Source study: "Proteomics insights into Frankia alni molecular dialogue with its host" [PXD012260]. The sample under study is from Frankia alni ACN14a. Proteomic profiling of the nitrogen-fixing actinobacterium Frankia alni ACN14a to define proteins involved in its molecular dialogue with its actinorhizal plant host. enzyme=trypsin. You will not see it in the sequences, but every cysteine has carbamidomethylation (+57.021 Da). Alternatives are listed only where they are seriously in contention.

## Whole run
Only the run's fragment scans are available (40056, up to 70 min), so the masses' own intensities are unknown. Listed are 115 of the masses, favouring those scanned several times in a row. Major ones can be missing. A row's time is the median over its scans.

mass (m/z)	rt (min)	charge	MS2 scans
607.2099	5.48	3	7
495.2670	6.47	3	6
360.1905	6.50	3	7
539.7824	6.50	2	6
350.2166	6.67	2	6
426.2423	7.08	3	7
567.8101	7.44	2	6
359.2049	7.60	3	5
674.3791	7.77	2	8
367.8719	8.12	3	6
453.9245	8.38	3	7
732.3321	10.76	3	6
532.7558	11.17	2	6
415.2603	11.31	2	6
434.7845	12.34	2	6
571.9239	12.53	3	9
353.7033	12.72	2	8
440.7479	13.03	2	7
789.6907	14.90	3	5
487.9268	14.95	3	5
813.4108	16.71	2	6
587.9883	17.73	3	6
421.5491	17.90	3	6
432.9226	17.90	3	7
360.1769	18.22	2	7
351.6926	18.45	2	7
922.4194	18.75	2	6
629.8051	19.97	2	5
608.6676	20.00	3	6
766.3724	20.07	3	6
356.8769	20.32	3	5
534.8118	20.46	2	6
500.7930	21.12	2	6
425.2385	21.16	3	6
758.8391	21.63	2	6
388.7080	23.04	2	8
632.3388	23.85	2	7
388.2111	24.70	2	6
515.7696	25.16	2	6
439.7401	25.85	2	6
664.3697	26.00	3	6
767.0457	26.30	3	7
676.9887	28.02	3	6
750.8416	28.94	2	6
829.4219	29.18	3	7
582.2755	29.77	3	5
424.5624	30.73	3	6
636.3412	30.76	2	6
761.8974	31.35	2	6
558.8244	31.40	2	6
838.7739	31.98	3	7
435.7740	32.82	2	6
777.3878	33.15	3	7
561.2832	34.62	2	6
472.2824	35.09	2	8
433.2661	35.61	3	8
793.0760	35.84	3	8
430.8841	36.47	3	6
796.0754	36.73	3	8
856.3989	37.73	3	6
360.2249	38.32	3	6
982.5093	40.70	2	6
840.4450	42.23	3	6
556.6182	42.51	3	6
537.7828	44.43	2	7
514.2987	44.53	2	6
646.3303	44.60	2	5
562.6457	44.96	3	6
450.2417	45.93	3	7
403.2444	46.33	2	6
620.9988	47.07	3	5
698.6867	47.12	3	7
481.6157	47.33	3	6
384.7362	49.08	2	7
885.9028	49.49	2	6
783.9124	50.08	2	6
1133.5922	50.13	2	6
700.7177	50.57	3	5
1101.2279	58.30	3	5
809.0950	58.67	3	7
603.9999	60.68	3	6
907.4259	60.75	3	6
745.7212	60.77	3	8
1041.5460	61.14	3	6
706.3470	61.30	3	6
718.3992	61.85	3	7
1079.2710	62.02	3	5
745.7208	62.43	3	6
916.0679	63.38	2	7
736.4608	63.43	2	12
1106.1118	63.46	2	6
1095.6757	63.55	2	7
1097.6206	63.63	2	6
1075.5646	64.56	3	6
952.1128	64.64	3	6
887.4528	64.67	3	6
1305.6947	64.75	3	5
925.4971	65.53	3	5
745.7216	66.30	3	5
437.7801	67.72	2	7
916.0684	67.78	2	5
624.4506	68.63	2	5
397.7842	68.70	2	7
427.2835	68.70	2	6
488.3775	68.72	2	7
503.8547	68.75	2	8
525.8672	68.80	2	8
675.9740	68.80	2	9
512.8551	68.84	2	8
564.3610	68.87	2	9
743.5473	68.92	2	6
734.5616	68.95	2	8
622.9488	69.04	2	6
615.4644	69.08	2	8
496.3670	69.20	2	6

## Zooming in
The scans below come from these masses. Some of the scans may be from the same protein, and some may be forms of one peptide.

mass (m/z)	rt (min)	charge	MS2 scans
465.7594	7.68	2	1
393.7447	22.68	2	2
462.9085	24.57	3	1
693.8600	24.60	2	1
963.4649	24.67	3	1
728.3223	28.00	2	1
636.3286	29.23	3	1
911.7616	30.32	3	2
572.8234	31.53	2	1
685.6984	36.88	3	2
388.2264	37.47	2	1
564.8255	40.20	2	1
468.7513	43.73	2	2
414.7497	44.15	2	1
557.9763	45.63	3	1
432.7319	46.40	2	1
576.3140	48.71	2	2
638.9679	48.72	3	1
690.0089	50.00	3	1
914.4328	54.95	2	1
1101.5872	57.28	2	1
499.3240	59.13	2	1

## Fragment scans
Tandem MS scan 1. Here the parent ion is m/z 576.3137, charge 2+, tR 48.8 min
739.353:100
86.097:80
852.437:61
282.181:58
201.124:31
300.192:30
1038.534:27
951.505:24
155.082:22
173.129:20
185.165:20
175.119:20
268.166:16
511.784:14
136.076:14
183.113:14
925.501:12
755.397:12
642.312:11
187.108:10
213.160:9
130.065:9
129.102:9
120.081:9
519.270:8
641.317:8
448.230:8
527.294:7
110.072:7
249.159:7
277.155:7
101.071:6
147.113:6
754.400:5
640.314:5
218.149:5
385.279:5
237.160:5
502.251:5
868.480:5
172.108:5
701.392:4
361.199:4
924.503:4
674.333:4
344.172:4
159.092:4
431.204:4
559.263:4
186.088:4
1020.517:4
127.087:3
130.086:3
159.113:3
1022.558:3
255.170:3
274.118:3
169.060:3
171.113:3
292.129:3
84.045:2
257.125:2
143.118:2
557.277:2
Proposed sequence: ISVLYGASWR (99%)
From: Uncharacterized protein (FRAAL1164, Q0RRJ2)
What each peak is: imm(L/I) 86.097, imm(Y) 136.076, imm(W) 159.092, internal-SV-CO 159.113, a2 173.129, y1 175.119, b2-H2O 183.113, internal-VL-CO 185.165, internal-SV 187.108, b2 201.124, internal-VL 213.160, internal-LY-CO 249.159, internal-SW 274.118, internal-LY 277.155, b3-H2O 282.181, internal-YGA 292.129, b3 300.192, y2-NH3 344.172, y2 361.199, y3-NH3 431.204, y3 448.230, y4 519.270, y5-NH3 559.263, y6 739.353, y7 852.437, y8 951.505, y9 1038.534

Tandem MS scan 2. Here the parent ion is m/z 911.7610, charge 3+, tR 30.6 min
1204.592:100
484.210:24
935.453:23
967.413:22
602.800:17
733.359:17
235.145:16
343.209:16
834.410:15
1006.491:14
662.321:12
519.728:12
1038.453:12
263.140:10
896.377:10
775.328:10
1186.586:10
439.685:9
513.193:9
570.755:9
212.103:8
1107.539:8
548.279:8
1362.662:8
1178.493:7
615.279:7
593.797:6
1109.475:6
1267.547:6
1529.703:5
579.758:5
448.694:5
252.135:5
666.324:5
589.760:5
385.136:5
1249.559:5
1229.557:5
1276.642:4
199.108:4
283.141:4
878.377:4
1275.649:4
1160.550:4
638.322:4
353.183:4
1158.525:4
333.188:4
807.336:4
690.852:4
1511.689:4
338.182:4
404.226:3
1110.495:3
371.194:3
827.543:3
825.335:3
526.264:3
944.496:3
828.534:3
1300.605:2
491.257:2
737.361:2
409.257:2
Proposed sequence: YVPN[Deamidated]GDQPGGTAAAASAPTATTANGSATGR (90%)
From: Uncharacterized protein (FRAAL1164, Q0RRJ2)
What each peak is: internal-PT 199.108, internal-PGG 212.103, a2 235.145, b2 263.140, internal-QPG 283.141, y3 333.188, internal-PTAT 371.194, internal-PN[Deamidated]GD 385.136, y4 404.226, y5 491.257, internal-PN[Deamidated]GDQ 513.193, y6 548.279, y13-H2O++ 593.797, y13++ 602.800, y14++ 638.322, y7 662.321, y8 733.359, b7 775.328, y9 834.410, y10 935.453, y11 1006.491, y12 1107.539, y13-H2O 1186.586, y13 1204.592, y15 1362.662, b17-H2O 1511.689

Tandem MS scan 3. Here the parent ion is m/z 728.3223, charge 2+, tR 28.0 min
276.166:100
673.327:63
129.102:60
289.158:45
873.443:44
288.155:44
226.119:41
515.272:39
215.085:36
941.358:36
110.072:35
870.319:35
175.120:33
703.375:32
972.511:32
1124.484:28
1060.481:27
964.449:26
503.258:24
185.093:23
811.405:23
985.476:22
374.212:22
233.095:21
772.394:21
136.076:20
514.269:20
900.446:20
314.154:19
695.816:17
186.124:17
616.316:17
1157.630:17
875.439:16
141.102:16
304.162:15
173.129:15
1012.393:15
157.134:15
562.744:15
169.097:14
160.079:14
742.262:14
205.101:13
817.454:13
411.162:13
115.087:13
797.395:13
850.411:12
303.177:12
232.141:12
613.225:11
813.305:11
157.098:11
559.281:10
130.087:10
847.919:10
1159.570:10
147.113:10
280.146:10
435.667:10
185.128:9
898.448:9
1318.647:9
Proposed sequence: MTVCNM[Oxidation]SIEAGAR (99%)
From: 3-isopropylmalate dehydratase large subunit (leuC, Q0RDK7)
What each peak is: y1 175.120, a2 205.101, b2-H2O 215.085, b2 233.095, y3 303.177, b3-H2O 314.154, y4 374.212, y5 503.258, y10++ 562.744, y7 703.375, y8 850.411, y9 964.449, y10-CH4SO 1060.481, y10 1124.484

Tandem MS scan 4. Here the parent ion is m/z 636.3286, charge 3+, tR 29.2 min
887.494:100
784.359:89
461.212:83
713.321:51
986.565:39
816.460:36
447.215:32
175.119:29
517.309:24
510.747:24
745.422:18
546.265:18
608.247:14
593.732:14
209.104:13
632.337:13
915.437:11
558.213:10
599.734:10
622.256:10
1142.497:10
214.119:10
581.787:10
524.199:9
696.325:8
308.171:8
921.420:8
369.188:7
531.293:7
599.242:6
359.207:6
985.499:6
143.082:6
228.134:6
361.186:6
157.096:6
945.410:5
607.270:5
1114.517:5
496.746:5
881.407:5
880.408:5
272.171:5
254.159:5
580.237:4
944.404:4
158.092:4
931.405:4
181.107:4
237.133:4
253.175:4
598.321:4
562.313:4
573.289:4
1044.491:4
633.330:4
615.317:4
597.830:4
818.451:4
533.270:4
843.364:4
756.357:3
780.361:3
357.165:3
Proposed sequence: RPDSAADAHVAAIDTQLR (99%)
From: Protein kinase domain-containing protein (FRAAL0245, Q0RU22)
What each peak is: internal-AA 143.082, y1-NH3 158.092, y1 175.119, internal-AH-CO 181.107, internal-AH 209.104, b2-NH3 237.133, b2 254.159, internal-AHV 308.171, b7++ 357.165, b3 369.188, b9++ 461.212, b10++ 510.747, y4 517.309, b11++ 546.265, y10++ 562.313, b12++ 581.787, y11++ 597.830, y5 632.337, b7 713.321, y6 745.422, b8 784.359, y7 816.460, y8 887.494, b9 921.420, y9 986.565

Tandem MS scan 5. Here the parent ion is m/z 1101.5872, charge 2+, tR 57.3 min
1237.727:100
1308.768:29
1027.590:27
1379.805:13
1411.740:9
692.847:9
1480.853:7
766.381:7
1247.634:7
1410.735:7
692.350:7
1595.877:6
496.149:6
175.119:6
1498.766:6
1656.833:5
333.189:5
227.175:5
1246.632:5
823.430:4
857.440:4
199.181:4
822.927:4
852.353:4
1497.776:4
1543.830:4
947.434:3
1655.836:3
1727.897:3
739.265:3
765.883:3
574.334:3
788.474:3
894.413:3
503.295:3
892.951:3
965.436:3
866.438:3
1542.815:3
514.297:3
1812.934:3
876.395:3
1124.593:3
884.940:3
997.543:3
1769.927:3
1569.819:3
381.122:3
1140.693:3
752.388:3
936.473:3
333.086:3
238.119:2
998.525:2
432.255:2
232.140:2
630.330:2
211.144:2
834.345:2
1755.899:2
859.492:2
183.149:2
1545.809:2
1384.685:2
Proposed sequence: LLYGCDTAAPLPAATLAAVTGR (99%)
From: Adenosylcobinamide kinase (cobU, Q0RFG5)
What each peak is: y1 175.119, internal-PL-CO 183.149, a2 199.181, internal-PL 211.144, b2 227.175, y2 232.140, internal-GCD 333.086, y3 333.189, internal-YGC 381.122, y4 432.255, internal-YGCD 496.149, y5 503.295, y11++ 514.297, y6 574.334, y8 788.474, y9 859.492, b8-H2O 876.395, b8 894.413, b9-H2O 947.434, b9 965.436, y11 1027.590, y12 1140.693, y13 1237.727, y14 1308.768, y15 1379.805, y16 1480.853, y17 1595.877, y18 1755.899, y19 1812.934

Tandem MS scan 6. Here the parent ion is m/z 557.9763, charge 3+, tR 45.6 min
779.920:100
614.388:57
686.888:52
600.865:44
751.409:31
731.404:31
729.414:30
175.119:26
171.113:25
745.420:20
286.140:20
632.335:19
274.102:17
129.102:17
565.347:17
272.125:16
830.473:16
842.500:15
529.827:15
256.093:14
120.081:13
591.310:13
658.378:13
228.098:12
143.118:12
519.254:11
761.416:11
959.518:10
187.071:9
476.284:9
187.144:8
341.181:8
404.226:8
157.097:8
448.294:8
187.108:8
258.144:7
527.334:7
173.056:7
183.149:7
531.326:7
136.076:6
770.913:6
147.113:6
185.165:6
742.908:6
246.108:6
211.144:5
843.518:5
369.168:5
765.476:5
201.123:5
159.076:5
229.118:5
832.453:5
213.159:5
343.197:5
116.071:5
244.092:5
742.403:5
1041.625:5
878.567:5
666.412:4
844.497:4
Proposed sequence: LGEGDAAYLVRPLAAR (99%)
From: Adenosylcobinamide kinase (cobU, Q0RFG5)
What each peak is: imm(Y) 136.076, a2 143.118, internal-GE-CO 159.076, b2 171.113, y1 175.119, internal-PL-CO 183.149, internal-LV-CO 185.165, internal-GE 187.071, internal-PL 211.144, internal-LV 213.159, internal-GEG 244.092, y8++ 448.294, y5 527.334, y9++ 529.827, y10++ 565.347, y11++ 600.865, y12++ 658.378, y13++ 686.888, y14-H2O++ 742.403, y14-H2O++ isotope 742.908, y14++ 751.409, y7-NH3 765.476, y15-H2O++ 770.913, y15++ 779.920, y9-NH3 1041.625
Probably mixed in: DGLVEASGVLR, 2+, precursor 558.31. Ions: b2 173.056, b3 286.140, y5 531.326, y7 731.404, y8 830.473

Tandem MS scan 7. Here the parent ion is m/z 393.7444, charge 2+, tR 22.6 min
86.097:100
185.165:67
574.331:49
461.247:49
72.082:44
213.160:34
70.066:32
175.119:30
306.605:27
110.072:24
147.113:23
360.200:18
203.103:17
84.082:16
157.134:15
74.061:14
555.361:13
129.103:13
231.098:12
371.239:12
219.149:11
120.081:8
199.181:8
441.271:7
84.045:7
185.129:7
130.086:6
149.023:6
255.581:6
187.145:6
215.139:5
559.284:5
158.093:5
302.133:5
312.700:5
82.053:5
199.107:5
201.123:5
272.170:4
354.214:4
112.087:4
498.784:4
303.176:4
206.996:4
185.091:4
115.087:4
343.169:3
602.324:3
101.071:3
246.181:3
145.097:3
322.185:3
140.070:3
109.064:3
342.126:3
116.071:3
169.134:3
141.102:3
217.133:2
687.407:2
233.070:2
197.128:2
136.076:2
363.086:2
Proposed sequence: VLITGGAR (95%)
From: Adenosylcobinamide kinase (cobU, Q0RFG5)
What each peak is: imm(V) 72.082, imm(T) 74.061, imm(L/I) 86.097, imm(R-NH3) 112.087, y1-NH3 158.093, y1 175.119, a2 185.165, internal-IT-CO 187.145, internal-IT-H2O 197.128, b2 213.160, internal-IT 215.139, y3 303.176, y4-NH3 343.169, y4 360.200, y5 461.247, y6 574.331

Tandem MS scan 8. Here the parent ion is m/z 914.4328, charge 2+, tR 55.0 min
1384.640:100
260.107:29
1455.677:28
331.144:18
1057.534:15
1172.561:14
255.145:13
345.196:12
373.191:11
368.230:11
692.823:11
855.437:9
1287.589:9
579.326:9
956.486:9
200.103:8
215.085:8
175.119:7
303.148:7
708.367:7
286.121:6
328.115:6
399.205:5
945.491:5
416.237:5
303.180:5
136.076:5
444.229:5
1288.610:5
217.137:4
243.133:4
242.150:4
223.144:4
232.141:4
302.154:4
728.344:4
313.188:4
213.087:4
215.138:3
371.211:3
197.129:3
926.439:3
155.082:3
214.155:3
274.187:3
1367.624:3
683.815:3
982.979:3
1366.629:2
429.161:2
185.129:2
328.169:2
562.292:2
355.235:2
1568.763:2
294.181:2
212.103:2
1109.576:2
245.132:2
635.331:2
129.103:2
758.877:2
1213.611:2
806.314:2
Proposed sequence: AGMIAPDDTTFEYLAGR (99%)
From: 3-isopropylmalate dehydratase large subunit (leuC, Q0RDK7)
What each peak is: imm(Y) 136.076, y1 175.119, internal-IA 185.129, internal-PD 213.087, internal-MI-CO 217.137, y2 232.141, internal-LAG 242.150, internal-MI 245.132, b3 260.107, internal-GMI 302.154, y3 303.180, internal-PDD 328.115, a4 345.196, b4 373.191, internal-PDDT 429.161, b5 444.229, y5 579.326, y12-H2O++ 683.815, y12++ 692.823, y6 708.367, y13++ 728.344, y7 855.437, y8 956.486, y9 1057.534, y10 1172.561, y11 1287.589, y12-H2O 1366.629, y12-NH3 1367.624, y12 1384.640, y13 1455.677, y14 1568.763

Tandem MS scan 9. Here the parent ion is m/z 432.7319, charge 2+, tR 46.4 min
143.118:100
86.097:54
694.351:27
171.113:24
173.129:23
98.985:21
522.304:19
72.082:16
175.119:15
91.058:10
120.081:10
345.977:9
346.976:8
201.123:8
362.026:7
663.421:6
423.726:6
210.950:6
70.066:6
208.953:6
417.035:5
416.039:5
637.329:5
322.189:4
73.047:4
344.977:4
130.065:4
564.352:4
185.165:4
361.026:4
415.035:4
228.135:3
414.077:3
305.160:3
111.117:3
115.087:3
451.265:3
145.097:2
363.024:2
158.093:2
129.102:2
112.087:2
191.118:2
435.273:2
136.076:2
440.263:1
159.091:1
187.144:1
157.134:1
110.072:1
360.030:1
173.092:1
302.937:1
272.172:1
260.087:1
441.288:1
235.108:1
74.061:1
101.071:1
Proposed sequence: GLGDSLFR (99%)
From: Bacteriophytochrome (Phytochrome-like protein) (FRAAL5334, Q0REY5)
What each peak is: imm(L/I) 86.097, imm(R-NH3) 112.087, imm(F) 120.081, a2 143.118, y1-NH3 158.093, b2 171.113, internal-SL-CO 173.129, y1 175.119, internal-SL 201.123, b3 228.135, internal-GDS 260.087, y2-NH3 305.160, y2 322.189, p-H2O++ 423.726, y3 435.273, y4 522.304, y5 637.329, y6 694.351

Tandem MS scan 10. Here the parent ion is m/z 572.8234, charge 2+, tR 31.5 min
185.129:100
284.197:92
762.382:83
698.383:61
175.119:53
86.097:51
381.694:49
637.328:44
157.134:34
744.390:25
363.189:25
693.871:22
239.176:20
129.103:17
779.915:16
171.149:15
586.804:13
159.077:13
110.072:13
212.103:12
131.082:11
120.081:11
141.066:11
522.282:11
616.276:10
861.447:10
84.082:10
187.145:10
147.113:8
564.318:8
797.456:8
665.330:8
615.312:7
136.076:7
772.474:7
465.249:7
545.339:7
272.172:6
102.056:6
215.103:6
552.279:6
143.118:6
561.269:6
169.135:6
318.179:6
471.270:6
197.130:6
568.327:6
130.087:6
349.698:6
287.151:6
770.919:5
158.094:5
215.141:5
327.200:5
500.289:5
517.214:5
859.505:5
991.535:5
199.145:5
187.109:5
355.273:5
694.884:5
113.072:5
Proposed sequence: ALVVPGSM[Oxidation]QVK (99%)
From: 3-isopropylmalate dehydratase large subunit (leuC, Q0RDK7)
What each peak is: imm(K-NH3) 84.082, imm(L/I) 86.097, y1-H2O 129.103, y1-NH3 130.087, y1 147.113, a2 157.134, internal-VP-CO 169.135, internal-VV-CO 171.149, b2 185.129, internal-VP 197.130, internal-VV 199.145, b3 284.197, y7-CH4SO++ 349.698, y7++ 381.694, internal-PGSM[Oxidation]QV 616.276, y6 665.330, y7-CH4SO 698.383, y7 762.382, y8-CH4SO 797.456, y8 861.447

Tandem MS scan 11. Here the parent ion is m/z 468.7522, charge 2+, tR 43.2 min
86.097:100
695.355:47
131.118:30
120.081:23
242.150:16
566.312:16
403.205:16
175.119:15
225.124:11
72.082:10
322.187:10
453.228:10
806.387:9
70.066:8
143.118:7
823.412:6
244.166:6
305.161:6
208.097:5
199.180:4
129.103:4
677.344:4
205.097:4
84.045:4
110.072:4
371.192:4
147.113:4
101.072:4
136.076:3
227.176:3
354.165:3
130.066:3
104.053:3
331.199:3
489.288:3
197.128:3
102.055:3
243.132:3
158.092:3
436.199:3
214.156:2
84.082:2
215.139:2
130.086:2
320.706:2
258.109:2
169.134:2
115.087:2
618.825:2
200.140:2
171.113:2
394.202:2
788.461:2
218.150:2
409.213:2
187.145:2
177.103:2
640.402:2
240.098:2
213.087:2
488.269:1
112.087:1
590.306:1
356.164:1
Proposed sequence: LQELMFR (99%)
From: Uncharacterized protein (FRAAL1164, Q0RRJ2)
What each peak is: imm(E-H2O) 84.045, imm(L/I) 86.097, imm(Q) 101.072, imm(E) 102.055, imm(M) 104.053, imm(R-NH3) 112.087, imm(F) 120.081, y1-NH3 158.092, y1 175.119, a2 214.156, internal-EL-CO 215.139, b2-NH3 225.124, internal-QE-H2O 240.098, b2 242.150, internal-EL 243.132, internal-QE 258.109, y2-NH3 305.161, y2 322.187, b3-NH3 354.165, b3 371.192, y6-H2O++ 403.205, y3-NH3 436.199, y3 453.228, y4 566.312, y5-H2O 677.344, y5 695.355, y6-NH3 806.387, y6 823.412

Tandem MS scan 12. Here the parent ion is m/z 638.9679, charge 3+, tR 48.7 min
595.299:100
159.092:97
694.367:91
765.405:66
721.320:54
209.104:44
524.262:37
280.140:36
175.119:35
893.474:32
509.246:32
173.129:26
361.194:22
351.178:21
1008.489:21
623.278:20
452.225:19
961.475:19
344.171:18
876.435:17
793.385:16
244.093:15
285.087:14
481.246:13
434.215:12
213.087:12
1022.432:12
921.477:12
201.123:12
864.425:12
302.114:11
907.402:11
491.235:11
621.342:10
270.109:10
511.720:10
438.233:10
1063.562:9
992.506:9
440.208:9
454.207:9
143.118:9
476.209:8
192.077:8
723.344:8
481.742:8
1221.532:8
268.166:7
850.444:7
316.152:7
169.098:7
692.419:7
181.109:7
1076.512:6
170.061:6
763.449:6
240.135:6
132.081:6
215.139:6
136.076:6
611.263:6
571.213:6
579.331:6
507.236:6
Proposed sequence: AHAATGPDWDQAVAYWR (99%)
From: 3-isopropylmalate dehydratase large subunit (leuC, Q0RDK7)
What each peak is: imm(Y) 136.076, imm(W) 159.092, y1 175.119, a2 181.109, b2 209.104, internal-PD 213.087, internal-DQ 244.093, internal-GPD 270.109, b3 280.140, internal-DW 302.114, y2-NH3 344.171, b4 351.178, y2 361.194, b5-H2O 434.215, b5 452.225, b9++ 454.207, b6-H2O 491.235, y3-NH3 507.236, b6 509.246, b10++ 511.720, y3 524.262, y4 595.299, b12++ 611.263, y5 694.367, b8 721.320, y6 765.405, y7-NH3 876.435, b9 907.402, y8 1008.489, b10 1022.432, b12 1221.532

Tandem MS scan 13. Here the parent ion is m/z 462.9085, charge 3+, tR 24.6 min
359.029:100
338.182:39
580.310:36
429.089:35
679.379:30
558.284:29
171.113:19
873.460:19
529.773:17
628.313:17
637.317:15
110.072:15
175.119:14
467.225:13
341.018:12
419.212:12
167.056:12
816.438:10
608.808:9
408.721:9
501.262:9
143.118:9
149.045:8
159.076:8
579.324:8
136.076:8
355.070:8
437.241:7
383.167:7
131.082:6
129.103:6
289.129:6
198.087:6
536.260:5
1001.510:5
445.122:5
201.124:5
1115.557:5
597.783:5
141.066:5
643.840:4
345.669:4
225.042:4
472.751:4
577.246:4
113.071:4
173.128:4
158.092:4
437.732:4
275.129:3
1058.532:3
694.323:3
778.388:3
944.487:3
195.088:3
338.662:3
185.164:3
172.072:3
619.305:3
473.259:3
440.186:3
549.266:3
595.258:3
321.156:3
Proposed sequence: IGTGGGAGHVIEYR (99%)
From: 3-isopropylmalate dehydratase large subunit (leuC, Q0RDK7)
What each peak is: imm(H) 110.072, internal-GT-CO 131.082, imm(Y) 136.076, internal-GT-H2O 141.066, a2 143.118, y1-NH3 158.092, internal-GT 159.076, b2 171.113, internal-GGG 172.072, y1 175.119, internal-GH 195.088, y2-NH3 321.156, y2 338.182, b9-H2O++ 345.669, y6++ 408.721, y3 467.225, y8++ 472.751, y9++ 501.262, y10++ 529.773, y11++ 558.284, y4 580.310, y12++ 608.808, y13-H2O++ 628.313, y13++ 637.317, y5 679.379, y6 816.438, y7 873.460, y8 944.487, y9 1001.510, y10 1058.532, y11 1115.557

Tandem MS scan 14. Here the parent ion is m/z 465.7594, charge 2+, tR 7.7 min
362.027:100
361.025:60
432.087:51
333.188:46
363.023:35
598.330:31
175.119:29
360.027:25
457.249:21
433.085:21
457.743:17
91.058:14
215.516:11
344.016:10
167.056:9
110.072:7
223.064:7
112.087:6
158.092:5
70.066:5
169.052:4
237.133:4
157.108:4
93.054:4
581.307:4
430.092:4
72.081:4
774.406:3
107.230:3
Proposed sequence: RGAVVDGTR (90%)
From: Adenosylcobinamide kinase (cobU, Q0RFG5)
What each peak is: imm(V) 72.081, imm(R-NH3) 112.087, y1-H2O 157.108, y1-NH3 158.092, y1 175.119, y3 333.188, p-NH3++ 457.249, b6-NH3 581.307, b6 598.330, y8 774.406

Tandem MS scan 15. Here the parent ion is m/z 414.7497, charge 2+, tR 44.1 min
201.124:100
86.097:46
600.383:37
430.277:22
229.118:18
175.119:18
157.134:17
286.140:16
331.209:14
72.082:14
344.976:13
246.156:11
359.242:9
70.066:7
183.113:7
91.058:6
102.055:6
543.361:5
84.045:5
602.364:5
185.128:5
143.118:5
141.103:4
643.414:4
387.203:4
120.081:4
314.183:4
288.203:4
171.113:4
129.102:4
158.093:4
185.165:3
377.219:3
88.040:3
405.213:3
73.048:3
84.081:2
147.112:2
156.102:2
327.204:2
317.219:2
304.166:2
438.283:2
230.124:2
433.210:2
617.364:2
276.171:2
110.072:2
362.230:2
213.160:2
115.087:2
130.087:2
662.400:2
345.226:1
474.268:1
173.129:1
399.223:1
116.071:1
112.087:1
Proposed sequence: DLGLVGVR (99%)
From: Protein kinase domain-containing protein (FRAAL0245, Q0RU22)
What each peak is: imm(V) 72.082, imm(L/I) 86.097, a1 88.040, imm(R-NH3) 112.087, internal-LG-CO 143.118, y1-NH3 158.093, internal-LG 171.113, y1 175.119, internal-LV-CO 185.165, a2 201.124, internal-LV 213.160, b2 229.118, b3 286.140, y3-NH3 314.183, internal-GLVG 327.204, y3 331.209, b4 399.223, y4 430.277, y5 543.361, y6 600.383

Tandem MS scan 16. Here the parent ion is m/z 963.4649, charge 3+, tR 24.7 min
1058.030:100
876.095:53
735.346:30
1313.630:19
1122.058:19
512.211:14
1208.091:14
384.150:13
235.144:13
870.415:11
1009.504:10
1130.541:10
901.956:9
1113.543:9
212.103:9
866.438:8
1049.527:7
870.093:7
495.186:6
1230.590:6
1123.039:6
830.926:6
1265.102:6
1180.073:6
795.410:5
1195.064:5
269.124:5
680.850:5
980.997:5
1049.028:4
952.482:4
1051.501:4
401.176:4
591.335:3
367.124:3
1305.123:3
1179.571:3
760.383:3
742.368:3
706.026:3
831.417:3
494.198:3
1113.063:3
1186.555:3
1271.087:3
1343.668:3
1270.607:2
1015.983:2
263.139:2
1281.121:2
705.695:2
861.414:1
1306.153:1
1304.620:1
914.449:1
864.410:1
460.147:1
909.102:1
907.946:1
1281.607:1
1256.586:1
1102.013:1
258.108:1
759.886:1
Proposed sequence: YVPNGDQPGGTAAAASAPTATTANGSATGRR (99%)
From: Uncharacterized protein (FRAAL1164, Q0RRJ2)
What each peak is: internal-PN 212.103, a2 235.144, b2 263.139, internal-PNG 269.124, internal-PNGD 384.150, internal-PNGDQ 512.211, y14++ 680.850, y16++ 759.886, y17++ 795.410, y18++ 830.926, y19++ 866.438, y29+++ 876.095, y20++ 901.956, y21++ 952.482, y22++ 980.997, y23++ 1009.504, y24-H2O++ 1049.028, y24-NH3++ 1049.527, y24++ 1058.030, y25-H2O++ 1113.063, y25-NH3++ 1113.543, y25++ 1122.058, y26++ 1179.571, y26++ isotope 1180.073, y27++ 1208.091, y28-NH3++ 1256.586, y28++ 1265.102, y29-H2O++ 1304.620, y29-NH3++ 1305.123, y29++ 1313.630, y14-NH3 1343.668

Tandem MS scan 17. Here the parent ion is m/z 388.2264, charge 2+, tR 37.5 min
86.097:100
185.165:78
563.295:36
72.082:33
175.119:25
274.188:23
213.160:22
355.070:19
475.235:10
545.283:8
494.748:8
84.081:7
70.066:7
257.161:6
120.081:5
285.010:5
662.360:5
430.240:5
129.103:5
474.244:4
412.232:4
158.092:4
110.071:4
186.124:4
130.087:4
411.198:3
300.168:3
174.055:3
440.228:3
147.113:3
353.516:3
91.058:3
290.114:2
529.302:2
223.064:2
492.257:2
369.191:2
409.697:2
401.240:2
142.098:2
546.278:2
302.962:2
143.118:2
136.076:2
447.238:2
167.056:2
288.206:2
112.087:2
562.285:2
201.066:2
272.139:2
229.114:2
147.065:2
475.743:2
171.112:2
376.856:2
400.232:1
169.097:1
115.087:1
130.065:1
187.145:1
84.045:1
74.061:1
Proposed sequence: LVYPGAR (95%)
From: Bacteriophytochrome (Phytochrome-like protein) (FRAAL5334, Q0REY5)
What each peak is: imm(P) 70.066, imm(V) 72.082, imm(L/I) 86.097, imm(R-NH3) 112.087, imm(Y) 136.076, y1-NH3 158.092, y1 175.119, a2 185.165, b2 213.160, y4 400.232, y5 563.295, y6 662.360

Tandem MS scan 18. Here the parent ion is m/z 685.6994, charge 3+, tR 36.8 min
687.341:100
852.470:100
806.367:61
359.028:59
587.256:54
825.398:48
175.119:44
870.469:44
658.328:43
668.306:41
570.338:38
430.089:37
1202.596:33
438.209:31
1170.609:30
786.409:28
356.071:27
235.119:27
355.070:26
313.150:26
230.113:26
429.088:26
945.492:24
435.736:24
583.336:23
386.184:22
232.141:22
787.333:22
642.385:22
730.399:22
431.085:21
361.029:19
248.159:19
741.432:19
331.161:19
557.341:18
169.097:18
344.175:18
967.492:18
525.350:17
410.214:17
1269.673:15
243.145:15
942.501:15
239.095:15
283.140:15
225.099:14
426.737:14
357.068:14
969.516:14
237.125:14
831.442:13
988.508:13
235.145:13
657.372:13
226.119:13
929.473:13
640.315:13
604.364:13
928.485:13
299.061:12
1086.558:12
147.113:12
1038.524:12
Proposed sequence: RVVAVTDEVGSGVVPATADGR (99%)
From: Adenosylcobinamide kinase (cobU, Q0RFG5)
What each peak is: y1 175.119, y2 232.141, y7++ 344.175, b8-H2O++ 426.737, b8++ 435.736, b5 525.350, y7 687.341, b7 741.432, y8 786.409, b8-H2O 852.470, b8 870.469, y10 942.501, y12 1086.558, b12 1170.609, b13 1269.673

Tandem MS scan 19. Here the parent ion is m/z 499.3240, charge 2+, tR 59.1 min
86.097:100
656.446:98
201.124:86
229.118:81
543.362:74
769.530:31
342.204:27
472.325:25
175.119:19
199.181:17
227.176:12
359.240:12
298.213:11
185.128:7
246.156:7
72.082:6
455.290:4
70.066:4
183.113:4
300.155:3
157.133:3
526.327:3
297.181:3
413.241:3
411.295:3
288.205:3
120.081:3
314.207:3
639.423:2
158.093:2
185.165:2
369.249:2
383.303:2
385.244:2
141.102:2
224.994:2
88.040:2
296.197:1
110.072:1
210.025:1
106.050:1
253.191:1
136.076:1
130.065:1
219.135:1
Proposed sequence: DLILAIIAR (99%)
From: 3-isopropylmalate dehydratase large subunit (leuC, Q0RDK7)
What each peak is: imm(L/I) 86.097, a1 88.040, internal-LA-CO 157.133, y1-NH3 158.093, y1 175.119, internal-LA 185.128, internal-LI-CO 199.181, a2 201.124, internal-LI 227.176, b2 229.118, y2 246.156, internal-ILA 298.213, a3 314.207, b3 342.204, y3 359.240, internal-AIIA 369.249, internal-LILA 411.295, b4 455.290, y4 472.325, b5 526.327, y5 543.362, y6-NH3 639.423, y6 656.446, y7 769.530

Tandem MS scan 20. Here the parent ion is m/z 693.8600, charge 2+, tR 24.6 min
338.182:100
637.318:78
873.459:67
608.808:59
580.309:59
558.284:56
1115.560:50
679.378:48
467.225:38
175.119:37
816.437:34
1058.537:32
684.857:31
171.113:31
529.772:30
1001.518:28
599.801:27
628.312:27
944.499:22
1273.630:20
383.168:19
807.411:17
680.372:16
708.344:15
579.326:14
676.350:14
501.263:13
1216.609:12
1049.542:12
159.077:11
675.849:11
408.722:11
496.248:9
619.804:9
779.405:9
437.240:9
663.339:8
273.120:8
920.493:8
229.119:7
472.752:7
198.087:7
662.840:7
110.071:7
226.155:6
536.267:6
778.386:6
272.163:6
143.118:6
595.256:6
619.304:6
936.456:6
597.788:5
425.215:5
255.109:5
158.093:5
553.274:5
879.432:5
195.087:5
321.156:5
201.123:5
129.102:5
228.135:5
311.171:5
The same neutral mass as scan 13, in a different charge state and at about the same time. The peaks in common include scan 13's y9, y9++, y10, y10++, y11, y11++, y12++ and y13++.
Proposed sequence: IGTGGGAGHVIEYR (99%)
From: 3-isopropylmalate dehydratase large subunit (leuC, Q0RDK7)
What each peak is: imm(H) 110.071, a2 143.118, y1-NH3 158.093, internal-GT 159.077, b2 171.113, y1 175.119, internal-GH 195.087, b3 272.163, internal-GTGG 273.120, b4-H2O 311.171, y2-NH3 321.156, y2 338.182, b6-H2O 425.215, y3 467.225, y8++ 472.752, b7-H2O 496.248, y9++ 501.263, y10++ 529.772, b8-H2O 553.274, y11++ 558.284, y4 580.309, y12-H2O++ 599.801, y12++ 608.808, y13-H2O++ 628.312, y13++ 637.318, y5 679.378, p-H2O++ 684.857, b9 708.344, b10 807.411, y6 816.437, y7 873.459, b11 920.493, y8 944.499, y9 1001.518, b12 1049.542, y10 1058.537, y11 1115.560, y12 1216.609, y13 1273.630

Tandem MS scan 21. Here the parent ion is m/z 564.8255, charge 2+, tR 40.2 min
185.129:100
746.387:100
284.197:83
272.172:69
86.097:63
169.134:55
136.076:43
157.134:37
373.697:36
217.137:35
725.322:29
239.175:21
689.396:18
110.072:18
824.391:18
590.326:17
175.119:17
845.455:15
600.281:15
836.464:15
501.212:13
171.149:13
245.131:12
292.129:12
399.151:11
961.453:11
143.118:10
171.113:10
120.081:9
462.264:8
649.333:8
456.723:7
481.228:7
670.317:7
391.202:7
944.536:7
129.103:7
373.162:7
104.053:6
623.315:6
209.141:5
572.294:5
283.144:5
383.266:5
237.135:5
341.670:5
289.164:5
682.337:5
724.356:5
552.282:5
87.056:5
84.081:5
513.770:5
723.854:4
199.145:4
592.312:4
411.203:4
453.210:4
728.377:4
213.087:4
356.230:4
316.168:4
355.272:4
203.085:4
Relative to scan 10, this peptide measures about 16.00 Da lighter. The peaks in common include that scan's b2 and b3. Moved by the same mass, divided by the ion's charge: that scan's y6 to 649.333, y7 to 746.387, y7++ to 373.697, y8 to 845.455.
Proposed sequence: ALVVPGSMQVK (99%)
From: 3-isopropylmalate dehydratase large subunit (leuC, Q0RDK7)
What each peak is: imm(K-NH3) 84.081, imm(L/I) 86.097, imm(M) 104.053, y1-H2O 129.103, a2 157.134, internal-VV-CO 171.149, b2 185.129, internal-VV 199.145, b3 284.197, y6-H2O++ 316.168, a4 355.272, y3-H2O 356.230, y7++ 373.697, b4 383.266, internal-PGSMQ 501.212, y5 592.312, internal-PGSMQV 600.281, y6 649.333, y7-H2O 728.377, y7 746.387, y8 845.455

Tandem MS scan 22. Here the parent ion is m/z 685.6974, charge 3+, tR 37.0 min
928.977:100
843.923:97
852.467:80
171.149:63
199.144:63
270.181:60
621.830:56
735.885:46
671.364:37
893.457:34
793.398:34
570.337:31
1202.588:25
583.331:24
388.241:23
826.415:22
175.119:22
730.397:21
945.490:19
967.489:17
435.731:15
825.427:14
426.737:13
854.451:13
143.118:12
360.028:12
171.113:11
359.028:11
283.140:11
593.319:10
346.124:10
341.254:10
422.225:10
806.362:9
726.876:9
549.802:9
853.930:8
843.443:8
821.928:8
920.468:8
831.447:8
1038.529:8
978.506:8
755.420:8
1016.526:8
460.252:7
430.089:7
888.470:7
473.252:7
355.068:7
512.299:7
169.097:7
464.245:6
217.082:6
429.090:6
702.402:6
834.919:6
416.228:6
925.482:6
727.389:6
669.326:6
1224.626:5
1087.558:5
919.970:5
Proposed sequence: VVAVTDEVGSGVVPATADGRR (99%)
From: Adenosylcobinamide kinase (cobU, Q0RFG5)
What each peak is: internal-VA-CO 143.118, internal-PA 169.097, internal-VA 171.113, a2 171.149, y1 175.119, b2 199.144, internal-TD 217.082, b3 270.181, internal-TDE 346.124, y3 388.241, y8++ 422.225, y11++ 549.802, y12++ 593.319, y13++ 621.830, y14++ 671.364, y15-H2O++ 726.876, y15++ 735.885, y16++ 793.398, y8-H2O 825.427, y8-NH3 826.415, y17-H2O++ 834.919, y8 843.443, y17++ 843.923, y18++ 893.457, y19-H2O++ 919.970, y19-NH3++ 920.468, y9-NH3 925.482, y19++ 928.977, y20++ 978.506

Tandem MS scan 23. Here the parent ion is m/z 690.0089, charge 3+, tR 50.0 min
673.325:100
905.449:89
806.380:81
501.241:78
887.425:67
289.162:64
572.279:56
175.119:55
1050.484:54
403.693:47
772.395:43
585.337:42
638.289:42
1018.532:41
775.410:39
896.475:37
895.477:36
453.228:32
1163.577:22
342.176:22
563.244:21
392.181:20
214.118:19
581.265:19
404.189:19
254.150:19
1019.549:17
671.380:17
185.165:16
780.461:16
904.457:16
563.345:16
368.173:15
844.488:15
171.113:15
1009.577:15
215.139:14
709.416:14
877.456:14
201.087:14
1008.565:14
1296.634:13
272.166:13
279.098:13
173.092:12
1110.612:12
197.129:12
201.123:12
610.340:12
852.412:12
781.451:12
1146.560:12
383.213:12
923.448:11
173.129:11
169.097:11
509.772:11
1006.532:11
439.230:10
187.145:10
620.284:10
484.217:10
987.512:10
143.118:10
Proposed sequence: HGDASIGPAVLYDVTAPDGGR (99%)
From: Adenosylcobinamide kinase (cobU, Q0RFG5)
What each peak is: internal-IG-CO 143.118, internal-PA 169.097, internal-IG 171.113, internal-TA 173.092, internal-SI-CO 173.129, y1 175.119, internal-SI 201.123, internal-YD 279.098, y3 289.162, b8++ 368.173, internal-LYD 392.181, b9++ 403.693, y4 404.189, b10++ 453.228, y5-NH3 484.217, y5 501.241, b11++ 509.772, y6 572.279, b6 581.265, b7-H2O 620.284, b7 638.289, y7 673.325, y8 772.395, b9 806.380, a10 877.456, y9 887.425, b10 905.449, b11 1018.532, y10 1050.484, y11 1163.577

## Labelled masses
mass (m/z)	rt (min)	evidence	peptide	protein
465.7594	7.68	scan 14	RGAVVDGTR	cobU
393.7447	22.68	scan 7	VLITGGAR	cobU
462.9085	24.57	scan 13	IGTGGGAGHVIEYR	leuC
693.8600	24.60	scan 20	IGTGGGAGHVIEYR	leuC
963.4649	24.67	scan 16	YVPNGDQPGGTAAAASAPTATTANGSATGRR	Uncharacterized protein (Q0RRJ2)
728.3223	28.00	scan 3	MTVCNM[Oxidation]SIEAGAR	leuC
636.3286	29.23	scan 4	RPDSAADAHVAAIDTQLR	Protein kinase domain-containing protein (Q0RU22)
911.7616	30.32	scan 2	YVPN[Deamidated]GDQPGGTAAAASAPTATTANGSATGR	Uncharacterized protein (Q0RRJ2)
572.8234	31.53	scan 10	ALVVPGSM[Oxidation]QVK	leuC
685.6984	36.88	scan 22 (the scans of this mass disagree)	VVAVTDEVGSGVVPATADGRR	cobU
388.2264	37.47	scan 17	LVYPGAR	Bacteriophytochrome (Phytochrome-like protein) (Q0REY5)
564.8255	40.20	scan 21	ALVVPGSMQVK	leuC
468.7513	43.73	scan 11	LQELMFR	Uncharacterized protein (Q0RRJ2)
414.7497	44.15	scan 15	DLGLVGVR	Protein kinase domain-containing protein (Q0RU22)
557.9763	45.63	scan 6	LGEGDAAYLVRPLAAR	cobU
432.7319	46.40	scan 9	GLGDSLFR	Bacteriophytochrome (Phytochrome-like protein) (Q0REY5)
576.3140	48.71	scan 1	ISVLYGASWR	Uncharacterized protein (Q0RRJ2)
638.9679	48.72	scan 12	AHAATGPDWDQAVAYWR	leuC
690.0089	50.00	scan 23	HGDASIGPAVLYDVTAPDGGR	cobU
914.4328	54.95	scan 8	AGMIAPDDTTFEYLAGR	leuC
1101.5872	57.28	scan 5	LLYGCDTAAPLPAATLAAVTGR	cobU
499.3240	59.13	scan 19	DLILAIIAR	leuC

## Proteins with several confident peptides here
- Scans 1, 2, 11 and 16: 4 peptides of Uncharacterized protein (FRAAL1164, Q0RRJ2). These scans cover residues 19-25, 55-64 and 74-104 of its 115 residues.
- Scans 3, 8, 10, 12, 13, 19, 20 and 21: 6 peptides of 3-isopropylmalate dehydratase large subunit (leuC, Q0RDK7). These scans cover residues 182-204, 217-263 and 373-383 of its 465 residues.
- Scans 4 and 15: 2 peptides of Protein kinase domain-containing protein (FRAAL0245, Q0RU22). These scans cover residues 257-274 and 375-382 of its 485 residues.
- Scans 5, 6, 7, 14, 18, 22 and 23: 7 peptides of Adenosylcobinamide kinase (cobU, Q0RFG5). These scans cover residues 159-217, 253-261, 318-325 and 428-449 of its 483 residues.
- Scans 9 and 17: 2 peptides of Bacteriophytochrome (Phytochrome-like protein) (FRAAL5334, Q0REY5). These scans cover residues 513-519 and 752-759 of its 783 residues.